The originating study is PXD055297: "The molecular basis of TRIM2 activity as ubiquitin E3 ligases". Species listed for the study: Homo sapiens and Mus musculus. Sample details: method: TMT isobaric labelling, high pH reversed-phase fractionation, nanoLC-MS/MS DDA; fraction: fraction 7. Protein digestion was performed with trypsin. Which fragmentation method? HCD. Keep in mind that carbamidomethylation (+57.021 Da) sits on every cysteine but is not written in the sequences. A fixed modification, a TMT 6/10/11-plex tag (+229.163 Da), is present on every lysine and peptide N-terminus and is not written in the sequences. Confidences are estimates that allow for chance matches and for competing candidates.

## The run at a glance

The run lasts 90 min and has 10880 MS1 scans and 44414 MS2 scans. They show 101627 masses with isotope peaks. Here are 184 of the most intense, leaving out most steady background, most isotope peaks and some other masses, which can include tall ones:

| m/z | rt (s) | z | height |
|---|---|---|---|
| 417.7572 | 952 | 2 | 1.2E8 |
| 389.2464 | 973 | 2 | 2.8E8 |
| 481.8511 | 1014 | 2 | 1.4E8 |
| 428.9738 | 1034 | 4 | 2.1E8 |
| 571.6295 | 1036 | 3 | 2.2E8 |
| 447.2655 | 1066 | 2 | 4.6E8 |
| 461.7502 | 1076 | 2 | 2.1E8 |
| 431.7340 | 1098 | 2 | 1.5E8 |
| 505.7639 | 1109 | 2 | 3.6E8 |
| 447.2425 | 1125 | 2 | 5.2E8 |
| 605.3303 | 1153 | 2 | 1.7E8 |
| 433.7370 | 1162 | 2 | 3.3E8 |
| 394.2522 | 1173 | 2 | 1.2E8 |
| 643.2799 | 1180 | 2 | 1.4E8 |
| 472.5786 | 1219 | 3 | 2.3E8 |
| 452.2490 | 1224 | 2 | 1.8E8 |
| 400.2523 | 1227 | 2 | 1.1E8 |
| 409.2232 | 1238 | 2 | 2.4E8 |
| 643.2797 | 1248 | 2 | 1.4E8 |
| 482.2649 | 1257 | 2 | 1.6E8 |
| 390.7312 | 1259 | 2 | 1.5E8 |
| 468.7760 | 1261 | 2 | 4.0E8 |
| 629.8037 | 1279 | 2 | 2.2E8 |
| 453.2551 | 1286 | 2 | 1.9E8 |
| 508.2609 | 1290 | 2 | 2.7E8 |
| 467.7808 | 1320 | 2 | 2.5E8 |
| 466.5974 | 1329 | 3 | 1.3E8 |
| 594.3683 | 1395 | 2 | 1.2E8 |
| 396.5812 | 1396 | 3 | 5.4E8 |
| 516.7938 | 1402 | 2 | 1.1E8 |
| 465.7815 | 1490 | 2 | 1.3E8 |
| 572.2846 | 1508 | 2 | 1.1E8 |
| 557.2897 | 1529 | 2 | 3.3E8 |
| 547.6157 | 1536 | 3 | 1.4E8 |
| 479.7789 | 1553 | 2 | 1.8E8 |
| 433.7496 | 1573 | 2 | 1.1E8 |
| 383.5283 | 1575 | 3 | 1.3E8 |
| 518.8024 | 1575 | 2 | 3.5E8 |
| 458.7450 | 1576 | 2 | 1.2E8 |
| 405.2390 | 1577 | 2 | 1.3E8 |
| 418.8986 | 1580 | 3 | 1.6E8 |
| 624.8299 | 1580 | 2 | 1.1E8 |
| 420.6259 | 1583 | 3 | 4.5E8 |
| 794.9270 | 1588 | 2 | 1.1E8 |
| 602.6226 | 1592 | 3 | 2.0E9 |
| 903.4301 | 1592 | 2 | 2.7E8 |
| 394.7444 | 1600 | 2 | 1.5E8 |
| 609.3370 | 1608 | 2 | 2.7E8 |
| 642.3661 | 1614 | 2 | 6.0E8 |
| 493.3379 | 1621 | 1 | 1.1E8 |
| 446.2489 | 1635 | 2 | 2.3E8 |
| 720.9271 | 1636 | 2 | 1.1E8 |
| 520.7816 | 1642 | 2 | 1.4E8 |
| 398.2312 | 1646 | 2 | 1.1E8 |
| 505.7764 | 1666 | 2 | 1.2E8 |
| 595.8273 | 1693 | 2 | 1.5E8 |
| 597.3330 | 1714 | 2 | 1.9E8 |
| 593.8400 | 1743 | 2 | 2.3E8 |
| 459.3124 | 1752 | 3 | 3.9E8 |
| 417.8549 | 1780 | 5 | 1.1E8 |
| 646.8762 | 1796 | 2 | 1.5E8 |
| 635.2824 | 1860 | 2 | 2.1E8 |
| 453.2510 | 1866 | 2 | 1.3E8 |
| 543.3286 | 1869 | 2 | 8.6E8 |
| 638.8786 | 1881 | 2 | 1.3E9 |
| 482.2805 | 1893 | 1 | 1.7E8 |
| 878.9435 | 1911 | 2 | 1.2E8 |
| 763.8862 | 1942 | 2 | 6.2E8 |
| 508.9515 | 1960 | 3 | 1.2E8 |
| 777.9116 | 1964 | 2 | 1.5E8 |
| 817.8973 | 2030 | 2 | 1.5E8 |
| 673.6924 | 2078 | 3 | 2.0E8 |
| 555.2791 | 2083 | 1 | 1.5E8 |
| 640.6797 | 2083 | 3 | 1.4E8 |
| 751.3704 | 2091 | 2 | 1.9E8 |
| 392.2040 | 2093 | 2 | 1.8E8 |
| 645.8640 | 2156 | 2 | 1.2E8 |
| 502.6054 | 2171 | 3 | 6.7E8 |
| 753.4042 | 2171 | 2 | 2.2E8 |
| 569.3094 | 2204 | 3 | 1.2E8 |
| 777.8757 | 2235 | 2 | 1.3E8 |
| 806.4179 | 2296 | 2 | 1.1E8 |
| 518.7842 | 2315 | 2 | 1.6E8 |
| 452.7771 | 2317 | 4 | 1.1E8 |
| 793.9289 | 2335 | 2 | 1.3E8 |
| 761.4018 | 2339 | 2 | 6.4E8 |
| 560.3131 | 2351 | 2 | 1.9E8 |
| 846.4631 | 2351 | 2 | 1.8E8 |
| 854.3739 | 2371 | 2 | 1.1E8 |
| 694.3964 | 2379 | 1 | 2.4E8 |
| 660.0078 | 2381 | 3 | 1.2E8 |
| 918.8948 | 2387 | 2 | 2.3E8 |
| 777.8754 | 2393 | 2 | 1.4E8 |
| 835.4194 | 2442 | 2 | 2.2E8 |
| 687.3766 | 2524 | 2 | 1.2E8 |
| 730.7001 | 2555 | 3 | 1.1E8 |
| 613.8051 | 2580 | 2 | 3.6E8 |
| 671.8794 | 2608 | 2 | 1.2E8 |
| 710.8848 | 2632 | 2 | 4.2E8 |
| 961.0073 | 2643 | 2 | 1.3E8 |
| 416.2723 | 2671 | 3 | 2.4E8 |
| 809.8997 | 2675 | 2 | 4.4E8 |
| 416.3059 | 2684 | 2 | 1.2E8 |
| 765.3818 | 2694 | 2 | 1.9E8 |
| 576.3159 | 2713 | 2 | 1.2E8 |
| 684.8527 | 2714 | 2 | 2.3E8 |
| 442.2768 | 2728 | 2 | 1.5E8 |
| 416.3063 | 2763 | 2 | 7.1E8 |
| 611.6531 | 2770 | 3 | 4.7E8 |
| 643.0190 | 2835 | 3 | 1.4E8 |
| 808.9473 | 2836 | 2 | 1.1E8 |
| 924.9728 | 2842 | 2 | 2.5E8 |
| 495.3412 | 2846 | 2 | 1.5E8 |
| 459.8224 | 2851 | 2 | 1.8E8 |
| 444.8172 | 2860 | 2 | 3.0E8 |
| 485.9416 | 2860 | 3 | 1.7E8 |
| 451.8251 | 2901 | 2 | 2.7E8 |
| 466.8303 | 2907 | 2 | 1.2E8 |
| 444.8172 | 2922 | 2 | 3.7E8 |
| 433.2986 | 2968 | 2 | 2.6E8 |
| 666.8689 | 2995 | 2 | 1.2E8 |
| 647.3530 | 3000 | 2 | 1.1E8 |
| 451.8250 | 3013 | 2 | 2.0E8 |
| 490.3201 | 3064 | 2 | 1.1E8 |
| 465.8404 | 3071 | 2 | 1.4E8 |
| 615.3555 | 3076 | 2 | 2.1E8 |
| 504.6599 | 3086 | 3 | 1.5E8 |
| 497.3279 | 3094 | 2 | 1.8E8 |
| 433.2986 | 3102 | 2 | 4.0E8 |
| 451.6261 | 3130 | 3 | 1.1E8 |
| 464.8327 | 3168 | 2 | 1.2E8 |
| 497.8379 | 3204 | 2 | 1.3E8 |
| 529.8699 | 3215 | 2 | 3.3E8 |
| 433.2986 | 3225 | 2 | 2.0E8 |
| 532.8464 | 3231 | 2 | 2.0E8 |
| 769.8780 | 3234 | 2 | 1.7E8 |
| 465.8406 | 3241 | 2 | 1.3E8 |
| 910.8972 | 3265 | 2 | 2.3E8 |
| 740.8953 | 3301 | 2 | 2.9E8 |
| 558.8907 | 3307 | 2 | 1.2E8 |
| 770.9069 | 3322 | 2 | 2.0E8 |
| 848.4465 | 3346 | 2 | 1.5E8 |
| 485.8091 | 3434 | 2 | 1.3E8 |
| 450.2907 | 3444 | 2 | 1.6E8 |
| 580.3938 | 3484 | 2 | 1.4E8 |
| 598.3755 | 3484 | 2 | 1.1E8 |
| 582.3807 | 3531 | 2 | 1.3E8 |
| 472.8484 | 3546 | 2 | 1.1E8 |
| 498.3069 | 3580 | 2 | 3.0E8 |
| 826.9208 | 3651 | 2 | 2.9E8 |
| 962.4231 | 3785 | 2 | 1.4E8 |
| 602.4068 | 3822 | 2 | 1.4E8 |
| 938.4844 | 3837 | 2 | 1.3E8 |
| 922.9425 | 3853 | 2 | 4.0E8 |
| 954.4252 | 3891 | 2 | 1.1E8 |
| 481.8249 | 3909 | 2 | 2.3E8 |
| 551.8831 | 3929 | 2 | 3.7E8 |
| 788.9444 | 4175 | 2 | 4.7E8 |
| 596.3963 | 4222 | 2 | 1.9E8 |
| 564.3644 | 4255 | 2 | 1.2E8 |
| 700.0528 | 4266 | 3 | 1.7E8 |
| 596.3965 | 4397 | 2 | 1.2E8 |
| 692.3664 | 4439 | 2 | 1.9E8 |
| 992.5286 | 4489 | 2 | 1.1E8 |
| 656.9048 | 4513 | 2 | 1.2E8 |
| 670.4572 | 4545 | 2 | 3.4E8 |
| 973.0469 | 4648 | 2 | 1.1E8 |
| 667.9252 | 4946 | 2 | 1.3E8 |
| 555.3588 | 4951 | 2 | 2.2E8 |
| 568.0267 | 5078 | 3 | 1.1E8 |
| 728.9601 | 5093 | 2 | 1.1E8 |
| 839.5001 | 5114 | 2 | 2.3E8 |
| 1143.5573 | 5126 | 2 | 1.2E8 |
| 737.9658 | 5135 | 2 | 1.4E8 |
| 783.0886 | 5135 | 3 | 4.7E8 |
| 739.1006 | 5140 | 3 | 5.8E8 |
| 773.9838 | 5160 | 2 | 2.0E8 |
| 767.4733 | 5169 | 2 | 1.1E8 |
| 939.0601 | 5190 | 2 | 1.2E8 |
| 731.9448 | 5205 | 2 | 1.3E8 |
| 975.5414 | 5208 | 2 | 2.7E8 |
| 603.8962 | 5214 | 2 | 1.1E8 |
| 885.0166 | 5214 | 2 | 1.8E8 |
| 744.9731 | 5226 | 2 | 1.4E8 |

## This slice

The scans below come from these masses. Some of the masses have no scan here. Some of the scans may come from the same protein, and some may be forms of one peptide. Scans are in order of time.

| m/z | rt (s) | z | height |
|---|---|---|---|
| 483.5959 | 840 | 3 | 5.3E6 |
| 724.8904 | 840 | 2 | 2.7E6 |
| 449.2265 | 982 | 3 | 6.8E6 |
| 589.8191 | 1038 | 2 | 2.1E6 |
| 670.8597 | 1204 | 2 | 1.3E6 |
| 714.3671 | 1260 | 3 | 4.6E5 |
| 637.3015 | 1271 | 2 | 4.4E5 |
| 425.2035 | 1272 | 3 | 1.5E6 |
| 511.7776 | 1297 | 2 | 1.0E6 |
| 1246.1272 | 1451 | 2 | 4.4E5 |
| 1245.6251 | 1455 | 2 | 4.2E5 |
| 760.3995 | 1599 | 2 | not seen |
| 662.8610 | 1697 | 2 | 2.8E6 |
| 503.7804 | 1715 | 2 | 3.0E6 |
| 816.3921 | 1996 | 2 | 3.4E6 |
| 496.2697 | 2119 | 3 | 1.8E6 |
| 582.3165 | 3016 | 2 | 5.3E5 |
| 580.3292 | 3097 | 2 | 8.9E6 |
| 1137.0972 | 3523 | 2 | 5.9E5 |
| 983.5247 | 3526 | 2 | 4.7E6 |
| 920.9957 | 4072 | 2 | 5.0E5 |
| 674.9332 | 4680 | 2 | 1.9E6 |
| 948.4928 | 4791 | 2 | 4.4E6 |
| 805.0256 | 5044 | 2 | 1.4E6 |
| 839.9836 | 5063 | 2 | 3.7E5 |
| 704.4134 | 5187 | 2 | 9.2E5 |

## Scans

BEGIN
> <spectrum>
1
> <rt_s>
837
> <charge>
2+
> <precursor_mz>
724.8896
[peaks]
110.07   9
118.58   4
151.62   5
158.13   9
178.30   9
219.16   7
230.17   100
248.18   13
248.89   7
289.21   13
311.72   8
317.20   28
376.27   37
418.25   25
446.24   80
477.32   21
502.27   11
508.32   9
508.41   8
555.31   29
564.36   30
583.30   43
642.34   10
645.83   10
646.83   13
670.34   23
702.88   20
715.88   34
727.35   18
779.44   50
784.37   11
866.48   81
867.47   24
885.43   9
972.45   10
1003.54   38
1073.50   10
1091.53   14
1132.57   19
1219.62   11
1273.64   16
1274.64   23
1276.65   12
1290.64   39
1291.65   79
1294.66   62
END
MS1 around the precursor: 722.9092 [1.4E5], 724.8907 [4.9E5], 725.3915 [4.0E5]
Peak labels:
376.27 y_1
477.32 y_2
564.36 y_3
779.44 y_6
866.48 y_7
1003.54 y_8
502.27 y_8++
1132.57 y_9
317.20 b_1
446.24 b_2
583.30 b_3
670.34 b_4
727.35 b_5
784.37 b_6
972.45 b_8
1073.50 b_9
289.21 a_1
418.25 a_2
555.31 a_3
642.34 a_4
715.88 precursor-H2O++
110.07 H immonium
230.17 whole tag
Putative peptide: SEHSGGTSTK
Match probability: 0.99

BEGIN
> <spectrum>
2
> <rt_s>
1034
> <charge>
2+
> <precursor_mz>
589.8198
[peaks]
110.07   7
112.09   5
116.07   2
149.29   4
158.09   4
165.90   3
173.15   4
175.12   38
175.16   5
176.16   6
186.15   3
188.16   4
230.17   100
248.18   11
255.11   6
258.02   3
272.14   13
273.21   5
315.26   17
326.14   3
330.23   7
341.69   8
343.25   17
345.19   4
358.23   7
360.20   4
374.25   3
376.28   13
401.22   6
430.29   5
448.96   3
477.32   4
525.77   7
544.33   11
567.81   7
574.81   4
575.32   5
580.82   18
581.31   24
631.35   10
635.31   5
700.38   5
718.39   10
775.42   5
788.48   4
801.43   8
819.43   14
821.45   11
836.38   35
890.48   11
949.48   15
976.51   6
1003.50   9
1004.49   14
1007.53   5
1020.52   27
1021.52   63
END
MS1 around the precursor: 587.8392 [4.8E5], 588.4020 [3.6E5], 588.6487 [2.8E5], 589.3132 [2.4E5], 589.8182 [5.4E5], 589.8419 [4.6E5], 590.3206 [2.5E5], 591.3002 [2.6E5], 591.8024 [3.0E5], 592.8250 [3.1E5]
Peak labels:
175.12 y_1
360.20 y_3
635.31 y_6
836.38 y_8
343.25 b_1
430.29 b_2
544.33 b_3
631.35 b_4
718.39 b_5
819.43 b_6
890.48 b_7
158.09 y_1-NH3
272.14 y_2-NH3
700.38 b_5-H2O
801.43 b_6-H2O
315.26 a_1
580.82 precursor-H2O++
581.31 precursor-NH3++
112.09 R-NH3 immonium
230.17 whole tag
Putative peptide: ISNSSTANR
Match probability: 0.99

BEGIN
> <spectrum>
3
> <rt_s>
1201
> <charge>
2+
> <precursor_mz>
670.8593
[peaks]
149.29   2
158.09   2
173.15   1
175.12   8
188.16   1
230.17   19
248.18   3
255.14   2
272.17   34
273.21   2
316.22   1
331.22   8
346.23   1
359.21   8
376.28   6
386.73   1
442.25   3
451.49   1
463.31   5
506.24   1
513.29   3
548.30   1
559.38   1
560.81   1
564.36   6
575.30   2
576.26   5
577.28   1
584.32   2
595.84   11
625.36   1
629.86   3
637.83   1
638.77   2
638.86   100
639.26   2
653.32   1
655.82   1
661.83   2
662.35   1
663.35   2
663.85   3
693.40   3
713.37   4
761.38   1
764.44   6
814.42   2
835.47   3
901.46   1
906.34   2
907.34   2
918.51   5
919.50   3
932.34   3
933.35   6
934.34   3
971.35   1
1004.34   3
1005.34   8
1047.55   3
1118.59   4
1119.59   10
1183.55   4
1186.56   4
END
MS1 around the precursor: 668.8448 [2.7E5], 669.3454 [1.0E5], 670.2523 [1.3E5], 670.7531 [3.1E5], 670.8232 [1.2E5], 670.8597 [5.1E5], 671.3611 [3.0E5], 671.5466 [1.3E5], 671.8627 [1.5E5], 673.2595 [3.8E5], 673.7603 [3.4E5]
Peak labels:
376.28 y_1
463.31 y_2
564.36 y_3
693.40 y_4
764.44 y_5
835.47 y_6
359.21 b_1
506.24 b_2
577.28 b_3
918.51 y_7-CH4SO
442.25 b_2-CH4SO
513.29 b_3-CH4SO
331.22 a_1
638.86 precursor-CH4SO++
662.35 precursor-NH3++
230.17 whole tag
Putative peptide: EM[Oxidation]AAETSK
Match probability: 0.90

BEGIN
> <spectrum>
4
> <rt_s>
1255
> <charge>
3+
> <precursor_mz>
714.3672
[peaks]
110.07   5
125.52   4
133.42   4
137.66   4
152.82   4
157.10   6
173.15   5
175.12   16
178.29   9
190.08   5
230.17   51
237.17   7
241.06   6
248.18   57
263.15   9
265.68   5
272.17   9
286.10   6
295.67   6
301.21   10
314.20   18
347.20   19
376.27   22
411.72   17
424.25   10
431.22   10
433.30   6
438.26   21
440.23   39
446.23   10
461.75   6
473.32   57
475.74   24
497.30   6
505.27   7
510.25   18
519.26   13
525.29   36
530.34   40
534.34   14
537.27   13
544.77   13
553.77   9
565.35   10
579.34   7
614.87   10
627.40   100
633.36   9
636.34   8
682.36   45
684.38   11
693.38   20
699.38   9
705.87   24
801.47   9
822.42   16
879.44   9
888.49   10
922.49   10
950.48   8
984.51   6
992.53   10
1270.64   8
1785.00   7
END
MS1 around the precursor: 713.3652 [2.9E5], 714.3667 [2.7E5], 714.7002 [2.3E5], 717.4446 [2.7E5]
Peak labels:
376.27 y_1
473.32 y_2
237.17 y_2++
530.34 y_3
265.68 y_3++
627.40 y_4
314.20 y_4++
801.47 y_6
888.49 y_7
301.21 b_1
438.26 b_2
525.29 b_3
263.15 b_3++
693.38 b_5
347.20 b_5++
822.42 b_6
411.72 b_6++
879.44 b_7
440.23 b_7++
950.48 b_8
475.74 b_8++
519.26 b_9++
431.22 b_7-H2O++
510.25 b_9-H2O++
553.77 b_10-H2O++
497.30 a_3
110.07 H immonium
230.17 whole tag
Putative peptide: AHSPAEGASSESSSPGPK
Match probability: 0.99

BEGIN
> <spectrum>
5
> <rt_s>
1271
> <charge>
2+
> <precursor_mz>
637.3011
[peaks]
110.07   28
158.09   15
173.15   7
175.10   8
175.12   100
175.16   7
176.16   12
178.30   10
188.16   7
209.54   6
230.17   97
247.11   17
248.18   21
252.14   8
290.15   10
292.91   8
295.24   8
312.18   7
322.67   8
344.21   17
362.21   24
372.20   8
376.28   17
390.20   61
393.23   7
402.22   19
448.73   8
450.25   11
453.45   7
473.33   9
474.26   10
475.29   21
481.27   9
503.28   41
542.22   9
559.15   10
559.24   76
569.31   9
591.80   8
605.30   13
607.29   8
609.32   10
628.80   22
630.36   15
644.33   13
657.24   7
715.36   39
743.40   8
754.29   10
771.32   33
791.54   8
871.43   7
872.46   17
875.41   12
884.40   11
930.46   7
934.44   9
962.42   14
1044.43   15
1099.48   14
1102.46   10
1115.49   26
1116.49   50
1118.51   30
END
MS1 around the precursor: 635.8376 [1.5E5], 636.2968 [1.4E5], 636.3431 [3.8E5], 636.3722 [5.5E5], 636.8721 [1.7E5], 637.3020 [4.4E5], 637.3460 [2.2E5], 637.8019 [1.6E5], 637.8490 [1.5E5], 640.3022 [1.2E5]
Peak labels:
175.12 y_1
312.18 y_2
559.24 y_4
771.32 y_6
884.40 y_7
390.20 b_1
503.28 b_2
715.36 b_4
962.42 b_6
1099.48 b_7
158.09 y_1-NH3
542.22 y_4-NH3
657.24 y_5-NH3
754.29 y_6-NH3
362.21 a_1
475.29 a_2
110.07 H immonium
230.17 whole tag
Putative peptide: CLPDCSHR
Match probability: 0.99

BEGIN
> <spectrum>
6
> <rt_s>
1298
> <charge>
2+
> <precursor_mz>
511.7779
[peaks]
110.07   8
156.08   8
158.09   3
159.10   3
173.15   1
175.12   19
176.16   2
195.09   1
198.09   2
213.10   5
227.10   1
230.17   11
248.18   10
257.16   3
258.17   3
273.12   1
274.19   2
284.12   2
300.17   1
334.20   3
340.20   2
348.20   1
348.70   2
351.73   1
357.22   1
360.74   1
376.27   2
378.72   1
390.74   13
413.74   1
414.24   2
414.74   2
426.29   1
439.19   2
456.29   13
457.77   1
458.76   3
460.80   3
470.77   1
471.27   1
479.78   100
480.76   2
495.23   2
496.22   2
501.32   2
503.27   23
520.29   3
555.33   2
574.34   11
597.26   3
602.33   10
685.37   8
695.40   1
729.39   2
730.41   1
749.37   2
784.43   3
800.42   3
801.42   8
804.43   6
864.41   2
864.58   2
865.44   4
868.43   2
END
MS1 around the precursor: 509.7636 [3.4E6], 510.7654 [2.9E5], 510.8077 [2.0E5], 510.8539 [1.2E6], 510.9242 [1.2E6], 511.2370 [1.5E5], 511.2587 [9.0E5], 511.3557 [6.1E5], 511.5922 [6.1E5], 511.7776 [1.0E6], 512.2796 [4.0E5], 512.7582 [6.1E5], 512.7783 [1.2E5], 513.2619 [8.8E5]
Peak labels:
175.12 y_1
274.19 y_2
520.29 y_4
503.27 b_3
602.33 b_4
749.37 b_5
158.09 y_1-NH3
257.16 y_2-NH3
456.29 y_4-CH4SO
685.37 b_5-CH4SO
574.34 a_4
479.78 precursor-CH4SO++
230.17 whole tag
Putative peptide: GTDVM[Oxidation]VR
Match probability: 0.95

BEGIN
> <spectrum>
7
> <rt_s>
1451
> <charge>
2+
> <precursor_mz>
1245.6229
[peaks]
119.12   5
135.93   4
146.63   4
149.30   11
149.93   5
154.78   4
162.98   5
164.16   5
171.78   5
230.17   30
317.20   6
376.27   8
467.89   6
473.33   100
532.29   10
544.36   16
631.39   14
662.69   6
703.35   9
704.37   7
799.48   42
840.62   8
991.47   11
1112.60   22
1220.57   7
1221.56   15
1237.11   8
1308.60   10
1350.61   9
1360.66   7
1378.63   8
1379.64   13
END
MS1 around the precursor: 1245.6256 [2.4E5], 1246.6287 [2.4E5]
Peak labels:
376.27 y_1
473.33 y_2
544.36 y_3
631.39 y_4
799.48 y_6
1112.60 y_9
317.20 b_1
532.29 b_3
703.35 b_5
991.47 b_8
1220.57 b_10
1378.63 b_12
1237.11 precursor-NH3++
230.17 whole tag
1379.64 b_12 isotope
Putative peptide: SSQGNSSNTQSAPSEPASAPK
Match probability: 0.99

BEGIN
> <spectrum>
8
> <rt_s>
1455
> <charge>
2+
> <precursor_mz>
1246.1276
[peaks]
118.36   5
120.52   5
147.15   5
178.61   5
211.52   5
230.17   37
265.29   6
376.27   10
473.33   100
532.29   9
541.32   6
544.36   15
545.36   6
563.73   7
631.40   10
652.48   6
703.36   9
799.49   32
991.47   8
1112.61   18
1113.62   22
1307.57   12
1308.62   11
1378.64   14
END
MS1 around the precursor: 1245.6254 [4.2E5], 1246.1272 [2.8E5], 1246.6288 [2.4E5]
Peak labels:
376.27 y_1
473.33 y_2
544.36 y_3
631.40 y_4
799.49 y_6
1112.61 y_9
532.29 b_3
703.36 b_5
991.47 b_8
1378.64 b_12
230.17 whole tag
1113.62 y_9 isotope
Putative peptide: SSQGNSSNTQSAPSEPASAPK picked at isotope +1
Match probability: 0.90

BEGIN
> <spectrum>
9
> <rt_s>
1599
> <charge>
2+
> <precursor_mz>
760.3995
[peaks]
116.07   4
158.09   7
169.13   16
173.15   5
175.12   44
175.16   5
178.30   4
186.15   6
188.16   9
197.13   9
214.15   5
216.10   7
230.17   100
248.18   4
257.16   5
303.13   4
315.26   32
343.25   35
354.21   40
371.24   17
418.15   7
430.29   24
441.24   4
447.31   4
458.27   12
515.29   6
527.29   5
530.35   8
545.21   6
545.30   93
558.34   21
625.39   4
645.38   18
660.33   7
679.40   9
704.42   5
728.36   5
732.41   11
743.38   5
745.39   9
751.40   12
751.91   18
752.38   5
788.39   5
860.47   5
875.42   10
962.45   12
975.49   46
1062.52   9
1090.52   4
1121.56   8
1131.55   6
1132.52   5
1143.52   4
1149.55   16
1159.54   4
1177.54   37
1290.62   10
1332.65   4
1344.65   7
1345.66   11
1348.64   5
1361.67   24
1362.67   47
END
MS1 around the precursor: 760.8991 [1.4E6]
Peak labels:
175.12 y_1
371.24 y_3
458.27 y_4
545.30 y_5
660.33 y_6
788.39 y_7
875.42 y_8
962.45 y_9
1090.52 y_10
1177.54 y_11
343.25 b_1
430.29 b_2
558.34 b_3
645.38 b_4
732.41 b_5
860.47 b_6
975.49 b_7
1062.52 b_8
1149.55 b_9
158.09 y_1-NH3
257.16 y_2-NH3
354.21 y_3-NH3
441.24 y_4-NH3
527.29 y_5-H2O
1159.54 y_11-H2O
1131.55 b_9-H2O
1132.52 b_9-NH3
315.26 a_1
530.35 a_3
1121.56 a_9
169.13 int. PV-CO
197.13 int. PV
216.10 int. SQ
303.13 int. SQS
418.15 int. SSQD
230.17 whole tag
Putative peptide: LSQSSQDSSPVR
Match probability: 0.99

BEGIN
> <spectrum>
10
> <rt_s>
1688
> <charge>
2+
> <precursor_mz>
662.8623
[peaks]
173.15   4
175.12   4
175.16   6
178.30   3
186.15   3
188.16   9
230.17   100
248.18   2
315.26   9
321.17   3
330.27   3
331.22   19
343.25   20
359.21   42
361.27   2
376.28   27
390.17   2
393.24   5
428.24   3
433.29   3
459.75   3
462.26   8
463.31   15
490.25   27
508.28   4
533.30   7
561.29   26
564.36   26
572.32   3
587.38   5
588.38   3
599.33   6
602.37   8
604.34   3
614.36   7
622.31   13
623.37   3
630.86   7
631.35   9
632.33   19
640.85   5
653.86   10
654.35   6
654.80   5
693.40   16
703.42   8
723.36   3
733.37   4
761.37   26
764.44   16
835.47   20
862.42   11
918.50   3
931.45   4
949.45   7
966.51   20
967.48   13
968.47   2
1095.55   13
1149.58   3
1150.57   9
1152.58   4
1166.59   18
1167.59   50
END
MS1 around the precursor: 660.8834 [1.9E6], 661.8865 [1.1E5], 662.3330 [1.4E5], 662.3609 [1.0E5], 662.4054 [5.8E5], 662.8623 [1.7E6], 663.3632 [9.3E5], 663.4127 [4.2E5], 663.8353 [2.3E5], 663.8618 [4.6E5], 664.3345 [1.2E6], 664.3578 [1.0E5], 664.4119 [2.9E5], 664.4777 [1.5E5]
Against scan 3, the neutral mass is about 15.99 Da lighter. Shared peaks include that scan's b_1, y_1, y_2, y_3, y_4, y_5 and y_6. Moved by the same mass: that scan's b_2 to 490.25, b_3 to 561.29.
Peak labels:
376.28 y_1
463.31 y_2
564.36 y_3
693.40 y_4
764.44 y_5
835.47 y_6
966.51 y_7
359.21 b_1
490.25 b_2
561.29 b_3
632.33 b_4
761.37 b_5
862.42 b_6
949.45 b_7
331.22 a_1
462.26 a_2
533.30 a_3
604.34 a_4
733.37 a_5
653.86 precursor-H2O++
654.35 precursor-NH3++
230.17 whole tag
Putative peptide: EMAAETSK
Match probability: 0.99

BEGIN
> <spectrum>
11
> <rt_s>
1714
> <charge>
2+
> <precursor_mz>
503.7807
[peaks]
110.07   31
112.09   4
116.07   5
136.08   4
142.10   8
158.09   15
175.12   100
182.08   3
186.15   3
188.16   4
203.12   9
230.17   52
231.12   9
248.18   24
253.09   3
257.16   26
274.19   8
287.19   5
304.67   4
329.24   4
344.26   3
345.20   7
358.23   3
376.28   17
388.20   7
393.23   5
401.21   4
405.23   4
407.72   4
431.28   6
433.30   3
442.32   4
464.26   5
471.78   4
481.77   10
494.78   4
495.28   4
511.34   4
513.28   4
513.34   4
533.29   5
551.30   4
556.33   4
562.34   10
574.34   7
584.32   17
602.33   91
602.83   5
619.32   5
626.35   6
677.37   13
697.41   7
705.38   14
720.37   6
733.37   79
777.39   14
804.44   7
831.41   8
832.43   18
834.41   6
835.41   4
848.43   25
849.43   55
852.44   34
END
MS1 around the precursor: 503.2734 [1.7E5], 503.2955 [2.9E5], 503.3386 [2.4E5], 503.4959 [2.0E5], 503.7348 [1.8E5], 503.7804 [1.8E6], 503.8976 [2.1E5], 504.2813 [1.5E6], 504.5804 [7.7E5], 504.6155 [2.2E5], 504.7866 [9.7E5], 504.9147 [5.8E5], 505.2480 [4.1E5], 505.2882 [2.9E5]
Relative to scan 6, the neutral mass is about 15.99 Da lighter. Recurring here: scan 6's b_4, y_1 and y_2. Moved by the same mass: that scan's b_5 to 733.37.
Peak labels:
175.12 y_1
274.19 y_2
405.23 y_3
619.32 y_5
720.37 y_6
287.19 b_1
602.33 b_4
733.37 b_5
158.09 y_1-NH3
257.16 y_2-NH3
388.20 y_3-NH3
584.32 b_4-H2O
574.34 a_4
705.38 a_5
494.78 precursor-H2O++
203.12 int. VM-CO
231.12 int. VM
112.09 R-NH3 immonium
230.17 whole tag
495.28 precursor-H2O++ isotope
Putative peptide: GTDVMVR
Match probability: 0.90

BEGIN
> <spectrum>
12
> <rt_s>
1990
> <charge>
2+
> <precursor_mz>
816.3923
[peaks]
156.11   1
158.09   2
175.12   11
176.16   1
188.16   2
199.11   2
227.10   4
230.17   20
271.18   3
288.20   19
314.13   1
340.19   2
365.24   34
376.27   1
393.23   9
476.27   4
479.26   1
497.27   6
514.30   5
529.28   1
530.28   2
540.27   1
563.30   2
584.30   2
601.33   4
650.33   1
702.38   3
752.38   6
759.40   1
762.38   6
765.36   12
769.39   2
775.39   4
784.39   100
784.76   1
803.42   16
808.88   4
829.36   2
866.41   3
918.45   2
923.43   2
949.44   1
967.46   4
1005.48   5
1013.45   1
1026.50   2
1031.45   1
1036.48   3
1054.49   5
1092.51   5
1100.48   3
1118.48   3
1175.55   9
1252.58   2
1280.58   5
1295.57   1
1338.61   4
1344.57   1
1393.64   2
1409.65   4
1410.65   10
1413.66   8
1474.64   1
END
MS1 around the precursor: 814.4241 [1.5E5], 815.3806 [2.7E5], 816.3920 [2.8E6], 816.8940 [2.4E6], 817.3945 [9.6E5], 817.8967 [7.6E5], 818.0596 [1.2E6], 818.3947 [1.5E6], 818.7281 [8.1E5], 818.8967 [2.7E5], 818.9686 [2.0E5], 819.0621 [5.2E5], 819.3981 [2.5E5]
Peak labels:
175.12 y_1
288.20 y_2
514.30 y_4
601.33 y_5
702.38 y_6
803.42 y_7
918.45 y_8
1005.48 y_9
1092.51 y_10
393.23 b_1
540.27 b_2
829.36 b_5
1031.45 b_7
1118.48 b_8
1344.57 b_10
158.09 y_1-NH3
271.18 y_2-NH3
497.27 y_4-NH3
584.30 y_5-NH3
1175.55 y_11-CH4SO
476.27 b_2-CH4SO
563.30 b_3-CH4SO
650.33 b_4-CH4SO
765.36 b_5-CH4SO
866.41 b_6-CH4SO
967.46 b_7-CH4SO
1054.49 b_8-CH4SO
1100.48 b_8-H2O
1280.58 b_10-CH4SO
365.24 a_1
784.39 precursor-CH4SO++
314.13 int. SPE
340.19 int. PEL
230.17 whole tag
Putative peptide: YM[Oxidation]SSDTTSPELR
Match probability: 0.99

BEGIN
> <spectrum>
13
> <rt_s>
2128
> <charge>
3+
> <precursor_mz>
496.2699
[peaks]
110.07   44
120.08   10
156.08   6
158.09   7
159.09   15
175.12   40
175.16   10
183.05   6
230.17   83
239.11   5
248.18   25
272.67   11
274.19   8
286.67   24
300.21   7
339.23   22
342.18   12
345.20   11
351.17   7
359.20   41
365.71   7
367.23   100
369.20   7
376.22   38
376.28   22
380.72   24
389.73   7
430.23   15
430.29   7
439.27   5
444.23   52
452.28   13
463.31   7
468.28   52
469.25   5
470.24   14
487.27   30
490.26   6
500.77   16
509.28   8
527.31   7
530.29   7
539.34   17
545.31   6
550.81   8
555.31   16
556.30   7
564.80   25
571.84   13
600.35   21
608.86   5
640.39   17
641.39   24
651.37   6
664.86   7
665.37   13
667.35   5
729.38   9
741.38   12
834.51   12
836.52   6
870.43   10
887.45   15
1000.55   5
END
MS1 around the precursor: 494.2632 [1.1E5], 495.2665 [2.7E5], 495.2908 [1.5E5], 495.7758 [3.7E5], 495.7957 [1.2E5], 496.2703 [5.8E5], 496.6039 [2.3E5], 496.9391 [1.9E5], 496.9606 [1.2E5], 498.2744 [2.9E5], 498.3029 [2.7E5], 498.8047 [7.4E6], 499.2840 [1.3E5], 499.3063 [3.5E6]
Peak labels:
175.12 y_1
359.20 y_3
487.27 y_4
600.35 y_5
729.38 y_6
286.67 b_3++
887.45 b_5
444.23 b_5++
500.77 b_6++
564.80 b_7++
158.09 y_1-NH3
342.18 y_3-NH3
469.25 y_4-H2O
470.24 y_4-NH3
555.31 b_3-NH3
741.38 b_4-NH3
870.43 b_5-NH3
490.26 precursor-H2O+++
159.09 W immonium
230.17 whole tag
Putative peptide: RGEWEIQPSR
Match probability: 0.99

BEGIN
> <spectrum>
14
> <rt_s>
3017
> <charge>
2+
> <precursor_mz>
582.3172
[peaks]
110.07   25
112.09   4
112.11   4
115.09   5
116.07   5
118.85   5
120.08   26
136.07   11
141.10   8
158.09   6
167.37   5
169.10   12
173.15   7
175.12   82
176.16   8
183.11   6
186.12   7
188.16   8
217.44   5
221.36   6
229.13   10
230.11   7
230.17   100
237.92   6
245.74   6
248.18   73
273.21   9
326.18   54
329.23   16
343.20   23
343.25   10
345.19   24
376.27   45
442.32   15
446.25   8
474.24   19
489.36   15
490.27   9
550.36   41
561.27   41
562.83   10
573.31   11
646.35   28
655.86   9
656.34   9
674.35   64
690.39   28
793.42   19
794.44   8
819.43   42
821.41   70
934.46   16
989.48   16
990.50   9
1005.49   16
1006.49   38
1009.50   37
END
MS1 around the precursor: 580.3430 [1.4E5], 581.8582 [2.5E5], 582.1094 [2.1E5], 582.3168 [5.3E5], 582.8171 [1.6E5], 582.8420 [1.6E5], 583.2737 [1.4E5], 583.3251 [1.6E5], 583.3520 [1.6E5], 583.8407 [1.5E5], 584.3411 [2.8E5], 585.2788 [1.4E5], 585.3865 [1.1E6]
Peak labels:
175.12 y_1
343.20 y_3
490.27 y_4
690.39 y_6
819.43 y_7
345.19 b_1
474.24 b_2
561.27 b_3
674.35 b_4
821.41 b_5
158.09 y_1-NH3
229.13 y_2-NH3
326.18 y_3-NH3
656.34 b_4-H2O
446.25 a_2
646.35 a_4
793.42 a_5
141.10 int. PA-CO
169.10 int. PA
112.09 R-NH3 immonium
120.08 F immonium
230.17 whole tag
Putative peptide: DESLFPAR
Match probability: 0.99

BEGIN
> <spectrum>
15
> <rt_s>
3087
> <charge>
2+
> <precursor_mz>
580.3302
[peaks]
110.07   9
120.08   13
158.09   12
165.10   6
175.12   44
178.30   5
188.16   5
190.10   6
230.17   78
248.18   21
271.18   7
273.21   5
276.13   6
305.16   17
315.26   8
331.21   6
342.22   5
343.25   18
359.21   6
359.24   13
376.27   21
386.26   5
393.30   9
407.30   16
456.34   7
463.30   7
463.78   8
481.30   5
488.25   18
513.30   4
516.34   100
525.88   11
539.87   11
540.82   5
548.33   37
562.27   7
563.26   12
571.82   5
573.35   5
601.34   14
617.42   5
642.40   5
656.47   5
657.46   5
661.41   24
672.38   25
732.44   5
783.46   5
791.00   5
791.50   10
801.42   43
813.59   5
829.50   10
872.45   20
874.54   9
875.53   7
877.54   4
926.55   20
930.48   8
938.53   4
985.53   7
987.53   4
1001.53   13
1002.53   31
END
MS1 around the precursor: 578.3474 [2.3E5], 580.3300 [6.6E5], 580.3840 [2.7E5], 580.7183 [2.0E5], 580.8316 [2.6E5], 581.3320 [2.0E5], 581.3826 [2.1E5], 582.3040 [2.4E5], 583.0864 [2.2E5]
Peak labels:
175.12 y_1
359.24 y_3
359.21 b_1
488.25 b_2
601.34 b_3
672.38 b_4
801.42 b_5
872.45 b_6
985.53 b_7
158.09 y_1-NH3
271.18 y_2-NH3
342.22 y_3-NH3
331.21 a_1
573.35 a_3
571.82 precursor-NH3++
230.17 whole tag
Putative peptide: EELAEALR
Match probability: 0.98
Further peaks fit a co-eluting peptide: LIKPPAPTSK (3+, m/z 580.38): y_1 376.27, b_2 456.34, y_2 463.30, y_4 661.41, y_5 732.44, b_3 813.59, y_6 829.50, y_7 926.55

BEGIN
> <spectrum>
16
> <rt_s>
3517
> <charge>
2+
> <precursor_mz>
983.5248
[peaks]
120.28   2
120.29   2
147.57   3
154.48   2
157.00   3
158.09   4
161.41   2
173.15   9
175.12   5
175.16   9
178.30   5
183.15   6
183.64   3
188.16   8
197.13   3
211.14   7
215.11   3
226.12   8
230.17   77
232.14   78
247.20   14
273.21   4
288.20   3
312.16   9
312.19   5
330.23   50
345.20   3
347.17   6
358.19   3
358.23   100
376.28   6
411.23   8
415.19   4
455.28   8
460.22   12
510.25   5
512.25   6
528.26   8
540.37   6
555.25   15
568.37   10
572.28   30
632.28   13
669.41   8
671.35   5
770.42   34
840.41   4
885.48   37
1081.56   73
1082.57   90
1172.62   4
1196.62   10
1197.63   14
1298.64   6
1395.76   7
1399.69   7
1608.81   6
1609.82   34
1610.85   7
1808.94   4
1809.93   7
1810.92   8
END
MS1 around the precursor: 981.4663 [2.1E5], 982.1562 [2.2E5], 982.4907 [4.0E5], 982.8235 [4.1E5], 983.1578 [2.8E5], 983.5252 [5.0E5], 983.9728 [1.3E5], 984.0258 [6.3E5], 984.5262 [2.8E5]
Peak labels:
175.12 y_1
232.14 y_2
347.17 y_3
572.28 y_5
671.35 y_6
770.42 y_7
1081.56 y_10
1608.81 y_15
358.23 b_1
455.28 b_2
568.37 b_3
669.41 b_4
885.48 b_6
1196.62 b_9
158.09 y_1-NH3
215.11 y_2-NH3
555.25 y_5-NH3
330.23 a_1
540.37 a_3
183.15 int. PL-CO
197.13 int. PV
211.14 int. PL
226.12 int. PQ
312.16 int. DPV
312.19 int. PLT
411.23 int. PVDV
528.26 int. PLTTD
230.17 whole tag
1082.57 y_10 isotope
Putative peptide: QPLTTDPVDVVPQDGR
Match probability: 0.99

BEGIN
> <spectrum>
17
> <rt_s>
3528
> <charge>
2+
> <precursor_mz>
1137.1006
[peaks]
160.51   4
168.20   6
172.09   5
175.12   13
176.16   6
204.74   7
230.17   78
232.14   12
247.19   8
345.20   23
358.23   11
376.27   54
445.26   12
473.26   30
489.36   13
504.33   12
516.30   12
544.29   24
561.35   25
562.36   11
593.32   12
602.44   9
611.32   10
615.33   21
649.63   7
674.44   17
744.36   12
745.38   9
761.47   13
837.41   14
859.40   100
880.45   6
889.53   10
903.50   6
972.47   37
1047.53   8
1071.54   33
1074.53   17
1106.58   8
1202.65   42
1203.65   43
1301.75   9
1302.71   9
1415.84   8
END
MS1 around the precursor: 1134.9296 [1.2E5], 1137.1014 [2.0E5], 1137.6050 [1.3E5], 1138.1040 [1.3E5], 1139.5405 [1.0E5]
Peak labels:
376.27 y_1
504.33 y_2
561.35 y_3
674.44 y_4
761.47 y_5
889.53 y_6
1202.65 y_9
1301.75 y_10
345.20 b_1
473.26 b_3
544.29 b_4
615.33 b_5
744.36 b_6
859.40 b_7
972.47 b_8
1071.54 b_9
593.32 y_9-NH3++
445.26 a_3
516.30 a_4
230.17 whole tag
1203.65 y_9 isotope
Putative peptide: DGAAAEDIVPSEQSLGQK
Match probability: 0.99

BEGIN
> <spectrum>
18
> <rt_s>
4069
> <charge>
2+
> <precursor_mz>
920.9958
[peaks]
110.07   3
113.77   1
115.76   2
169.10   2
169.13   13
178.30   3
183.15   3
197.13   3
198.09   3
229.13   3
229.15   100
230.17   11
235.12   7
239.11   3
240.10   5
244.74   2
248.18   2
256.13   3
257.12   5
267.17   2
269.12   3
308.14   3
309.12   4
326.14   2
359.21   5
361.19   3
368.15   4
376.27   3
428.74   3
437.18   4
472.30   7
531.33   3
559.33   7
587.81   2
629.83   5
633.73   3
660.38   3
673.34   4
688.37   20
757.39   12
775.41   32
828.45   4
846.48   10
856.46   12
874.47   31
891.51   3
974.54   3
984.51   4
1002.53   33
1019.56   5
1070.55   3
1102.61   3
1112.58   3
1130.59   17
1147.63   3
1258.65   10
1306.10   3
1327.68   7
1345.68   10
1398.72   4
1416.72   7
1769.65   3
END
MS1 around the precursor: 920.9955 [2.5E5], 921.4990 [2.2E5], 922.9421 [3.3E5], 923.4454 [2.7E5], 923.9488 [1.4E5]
Peak labels:
229.15 y_2
359.21 b_1
472.30 b_2
559.33 b_3
688.37 b_4
775.41 b_5
874.47 b_6
1002.53 b_7
1130.59 b_8
1258.65 b_9
1345.68 b_10
1416.72 b_11
757.39 b_5-H2O
856.46 b_6-H2O
1112.58 b_8-H2O
1327.68 b_10-H2O
1398.72 b_11-H2O
531.33 a_3
660.38 a_4
846.48 a_6
974.54 a_7
169.10 int. AP
229.13 int. QQ-CO
256.13 int. SAP
257.12 int. QQ
230.17 whole tag
Putative peptide: ELSESVQQQSAPVPL
Match probability: 0.99

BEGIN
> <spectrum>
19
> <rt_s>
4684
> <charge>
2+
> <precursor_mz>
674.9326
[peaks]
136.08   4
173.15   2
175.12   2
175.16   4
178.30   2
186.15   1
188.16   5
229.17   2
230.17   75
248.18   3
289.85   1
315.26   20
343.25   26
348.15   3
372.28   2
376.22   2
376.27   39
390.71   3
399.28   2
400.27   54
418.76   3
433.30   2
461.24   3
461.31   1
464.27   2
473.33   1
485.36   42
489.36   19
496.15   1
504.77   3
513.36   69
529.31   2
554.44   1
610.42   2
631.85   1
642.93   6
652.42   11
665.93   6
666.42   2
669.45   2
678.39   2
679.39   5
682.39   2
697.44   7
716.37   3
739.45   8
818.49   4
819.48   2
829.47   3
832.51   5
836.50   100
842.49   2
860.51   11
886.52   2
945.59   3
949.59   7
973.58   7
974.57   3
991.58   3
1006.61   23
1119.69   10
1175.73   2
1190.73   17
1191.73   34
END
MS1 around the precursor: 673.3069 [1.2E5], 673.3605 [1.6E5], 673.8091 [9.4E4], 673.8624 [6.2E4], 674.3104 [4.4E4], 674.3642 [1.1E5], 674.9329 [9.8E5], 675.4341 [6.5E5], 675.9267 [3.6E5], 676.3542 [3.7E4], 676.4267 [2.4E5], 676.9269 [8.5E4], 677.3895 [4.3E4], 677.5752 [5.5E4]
Peak labels:
376.27 y_1
489.36 y_2
652.42 y_3
739.45 y_4
836.50 y_5
418.76 y_5++
949.59 y_6
1006.61 y_7
343.25 b_1
400.27 b_2
513.36 b_3
610.42 b_4
697.44 b_5
860.51 b_6
973.58 b_7
818.49 y_5-H2O
819.48 y_5-NH3
842.49 b_6-H2O
315.26 a_1
372.28 a_2
485.36 a_3
669.45 a_5
832.51 a_6
665.93 precursor-H2O++
666.42 precursor-NH3++
348.15 int. PSY
461.24 int. LPSY
136.08 Y immonium
230.17 whole tag
Putative peptide: LGLPSYLK
Match probability: 0.99

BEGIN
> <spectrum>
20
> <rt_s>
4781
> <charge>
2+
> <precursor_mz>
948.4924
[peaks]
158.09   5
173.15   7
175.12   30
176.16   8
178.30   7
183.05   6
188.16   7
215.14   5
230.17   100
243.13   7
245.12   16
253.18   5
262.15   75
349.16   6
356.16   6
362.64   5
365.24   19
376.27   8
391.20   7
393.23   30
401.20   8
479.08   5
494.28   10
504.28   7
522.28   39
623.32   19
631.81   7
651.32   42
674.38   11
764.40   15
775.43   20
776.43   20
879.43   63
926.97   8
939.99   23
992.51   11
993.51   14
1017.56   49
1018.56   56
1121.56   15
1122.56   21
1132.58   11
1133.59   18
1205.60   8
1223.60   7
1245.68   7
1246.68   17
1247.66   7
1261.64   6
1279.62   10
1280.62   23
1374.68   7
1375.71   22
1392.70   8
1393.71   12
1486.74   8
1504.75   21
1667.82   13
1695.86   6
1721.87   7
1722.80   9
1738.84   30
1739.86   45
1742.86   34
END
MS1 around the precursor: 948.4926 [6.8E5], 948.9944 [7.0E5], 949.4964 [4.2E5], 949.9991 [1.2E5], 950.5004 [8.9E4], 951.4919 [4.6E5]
Peak labels:
175.12 y_1
262.15 y_2
391.20 y_3
504.28 y_4
674.38 y_6
775.43 y_7
1017.56 y_9
1132.58 y_10
1245.68 y_11
393.23 b_1
522.28 b_2
651.32 b_3
764.40 b_4
879.43 b_5
992.51 b_6
1121.56 b_7
1279.62 b_9
1392.70 b_10
1721.87 b_13
158.09 y_1-NH3
245.12 y_2-NH3
1486.74 y_13-NH3
365.24 a_1
494.28 a_2
623.32 a_3
939.99 precursor-NH3++
215.14 int. EI-CO
243.13 int. EI
401.20 int. LETG
230.17 whole tag
776.43 y_7 isotope
993.51 b_6 isotope
1018.56 y_9 isotope
1393.71 b_10 isotope
Putative peptide: YEEIDLETGILESR
Match probability: 0.99

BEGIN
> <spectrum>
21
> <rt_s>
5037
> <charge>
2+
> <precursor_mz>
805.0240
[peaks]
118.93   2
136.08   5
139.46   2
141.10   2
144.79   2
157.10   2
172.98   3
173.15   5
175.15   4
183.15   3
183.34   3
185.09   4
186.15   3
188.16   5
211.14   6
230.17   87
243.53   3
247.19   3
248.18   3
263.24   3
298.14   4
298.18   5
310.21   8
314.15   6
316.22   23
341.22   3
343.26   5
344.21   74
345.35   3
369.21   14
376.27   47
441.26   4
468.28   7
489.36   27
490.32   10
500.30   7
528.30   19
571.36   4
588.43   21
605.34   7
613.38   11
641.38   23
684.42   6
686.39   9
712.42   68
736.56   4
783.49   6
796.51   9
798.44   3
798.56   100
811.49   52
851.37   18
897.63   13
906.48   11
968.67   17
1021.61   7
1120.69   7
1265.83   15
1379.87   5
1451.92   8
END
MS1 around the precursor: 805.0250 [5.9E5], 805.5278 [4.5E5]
Peak labels:
376.27 y_1
489.36 y_2
588.43 y_3
798.56 y_5
897.63 y_6
968.67 y_7
1265.83 y_10
344.21 b_1
441.26 b_2
528.30 b_3
641.38 b_4
712.42 b_5
811.49 b_6
1120.69 b_9
316.22 a_1
500.30 a_3
613.38 a_4
684.42 a_5
783.49 a_6
796.51 precursor-NH3++
157.10 int. PS-CO
183.15 int. PI-CO
185.09 int. PS
211.14 int. PI
298.18 int. PSI
310.21 int. VPI
369.21 int. PSIA
468.28 int. PSIAV
230.17 whole tag
Putative peptide: NPSIAVPIVLK
Match probability: 0.99

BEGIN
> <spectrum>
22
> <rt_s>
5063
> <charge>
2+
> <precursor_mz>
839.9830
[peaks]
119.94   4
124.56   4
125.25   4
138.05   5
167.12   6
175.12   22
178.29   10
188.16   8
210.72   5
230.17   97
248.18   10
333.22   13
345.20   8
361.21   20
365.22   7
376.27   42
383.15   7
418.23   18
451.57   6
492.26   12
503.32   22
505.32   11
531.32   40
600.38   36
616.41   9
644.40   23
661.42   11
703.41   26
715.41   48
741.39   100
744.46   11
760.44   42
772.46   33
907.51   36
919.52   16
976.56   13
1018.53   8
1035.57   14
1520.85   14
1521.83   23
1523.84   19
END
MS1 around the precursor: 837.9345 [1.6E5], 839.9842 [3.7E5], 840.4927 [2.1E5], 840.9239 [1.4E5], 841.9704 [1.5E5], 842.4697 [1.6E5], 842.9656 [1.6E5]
Peak labels:
376.27 y_1
505.32 y_2
703.41 y_4
760.44 y_5
907.51 y_6
1035.57 y_7
361.21 b_1
418.23 b_2
531.32 b_3
644.40 b_4
772.46 b_5
919.52 b_6
976.56 b_7
1018.53 y_7-NH3
333.22 a_1
503.32 a_3
616.41 a_4
744.46 a_5
230.17 whole tag
Putative peptide: MGLLQFGPTEK
Match probability: 0.99

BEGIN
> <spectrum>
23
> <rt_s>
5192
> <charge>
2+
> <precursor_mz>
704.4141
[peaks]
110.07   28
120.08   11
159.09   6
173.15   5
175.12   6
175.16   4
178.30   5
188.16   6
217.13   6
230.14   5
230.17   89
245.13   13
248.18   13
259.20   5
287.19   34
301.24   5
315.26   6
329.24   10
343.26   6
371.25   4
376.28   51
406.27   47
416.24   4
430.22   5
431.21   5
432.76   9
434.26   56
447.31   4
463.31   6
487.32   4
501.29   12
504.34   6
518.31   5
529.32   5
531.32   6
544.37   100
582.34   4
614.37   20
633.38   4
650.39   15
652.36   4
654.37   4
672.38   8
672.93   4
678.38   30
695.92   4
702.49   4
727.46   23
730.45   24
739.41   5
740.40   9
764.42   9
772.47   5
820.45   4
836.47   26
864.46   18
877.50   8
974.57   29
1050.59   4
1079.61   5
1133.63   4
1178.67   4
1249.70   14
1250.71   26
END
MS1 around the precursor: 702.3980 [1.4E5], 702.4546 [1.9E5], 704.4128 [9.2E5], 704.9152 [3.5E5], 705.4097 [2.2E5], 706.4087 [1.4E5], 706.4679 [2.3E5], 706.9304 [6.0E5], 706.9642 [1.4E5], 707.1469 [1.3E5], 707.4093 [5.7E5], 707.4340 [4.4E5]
Peak labels:
376.28 y_1
447.31 y_2
544.37 y_3
730.45 y_4
974.57 y_6
287.19 b_1
434.26 b_2
678.38 b_4
864.46 b_5
259.20 a_1
406.27 a_2
650.39 a_4
836.47 a_5
217.13 int. FP-CO
245.13 int. FP
120.08 F immonium
159.09 W immonium
230.17 whole tag
Putative peptide: GFPFWPAK
Match probability: 0.99

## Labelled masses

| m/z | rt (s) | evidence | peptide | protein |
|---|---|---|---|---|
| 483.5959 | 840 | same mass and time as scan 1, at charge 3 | SEHSGGTSTK | Zmynd8 |
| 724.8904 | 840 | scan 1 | SEHSGGTSTK | Zmynd8 |
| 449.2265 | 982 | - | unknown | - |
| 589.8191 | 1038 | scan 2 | ISNSSTANR | Gtf3c1 |
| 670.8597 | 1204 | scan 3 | EM[Oxidation]AAETSK | Sin3a |
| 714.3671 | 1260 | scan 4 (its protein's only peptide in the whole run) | AHSPAEGASSESSSPGPK | Flcn (rests on one peptide) |
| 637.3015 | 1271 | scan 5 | CLPDCSHR | Porcn |
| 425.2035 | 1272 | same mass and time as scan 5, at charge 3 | CLPDCSHR | Porcn |
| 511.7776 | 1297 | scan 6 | GTDVM[Oxidation]VR | Gtf3c1 |
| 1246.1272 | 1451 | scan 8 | SSQGNSSNTQSAPSEPASAPK picked at isotope +1 | Zmynd8 |
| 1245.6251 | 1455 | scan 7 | SSQGNSSNTQSAPSEPASAPK | Zmynd8 |
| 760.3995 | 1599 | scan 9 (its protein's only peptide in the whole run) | LSQSSQDSSPVR | Kat7 (rests on one peptide) |
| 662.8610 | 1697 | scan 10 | EMAAETSK | Sin3a |
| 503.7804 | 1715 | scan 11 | GTDVMVR | Gtf3c1 |
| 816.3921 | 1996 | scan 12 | YM[Oxidation]SSDTTSPELR | Sin3a |
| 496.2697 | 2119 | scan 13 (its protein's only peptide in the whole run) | RGEWEIQPSR | Csnk1g1 (rests on one peptide) |
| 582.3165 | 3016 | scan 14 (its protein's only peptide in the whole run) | DESLFPAR | Itpr3 (rests on one peptide) |
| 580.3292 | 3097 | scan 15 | EELAEALR | Mcm4 |
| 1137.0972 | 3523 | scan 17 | DGAAAEDIVPSEQSLGQK | Mcm4 |
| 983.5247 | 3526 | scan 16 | QPLTTDPVDVVPQDGR | Zmynd8 |
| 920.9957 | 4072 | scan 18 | ELSESVQQQSAPVPL | Zmynd8 |
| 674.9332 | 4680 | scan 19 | LGLPSYLK | Porcn |
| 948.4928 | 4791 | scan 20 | YEEIDLETGILESR | Gtf3c1 |
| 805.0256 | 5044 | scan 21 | NPSIAVPIVLK | Sin3a |
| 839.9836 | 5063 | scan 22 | MGLLQFGPTEK | Gtf3c1 |
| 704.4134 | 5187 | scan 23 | GFPFWPAK | Zmynd8 |

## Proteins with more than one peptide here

- Scans 1, 7, 8, 16, 18 and 23: 5 peptides of Protein kinase C binding protein 1 (Zmynd8, Q80Y82). These scans cover residues 95-110, 311-318, 557-571, 1121-1141 and 1229-1238 of its 1255 residues.
- Scans 2, 6, 11, 20 and 22: 4 peptides of General transcription factor 3C polypeptide 1 (Gtf3c1, Q8K284). These scans cover residues 75-88, 325-331, 714-722 and 971-981 of its 2101 residues.
- Scans 3, 10, 12 and 21: 3 peptides of Paired amphipathic helix protein Sin3a (Sin3a, Q60520). These scans cover residues 688-698, 1106-1117 and 1226-1233 of its 1274 residues.
- Scans 5 and 19: 2 peptides of Protein-serine O-palmitoleoyltransferase porcupine (Porcn, Q9JJJ7). These scans cover residues 45-52 and 381-388 of its 461 residues.
- Scans 15 and 17: 2 peptides of DNA replication licensing factor MCM4 (Mcm4, P49717). These scans cover residues 131-148 and 798-805 of its 862 residues.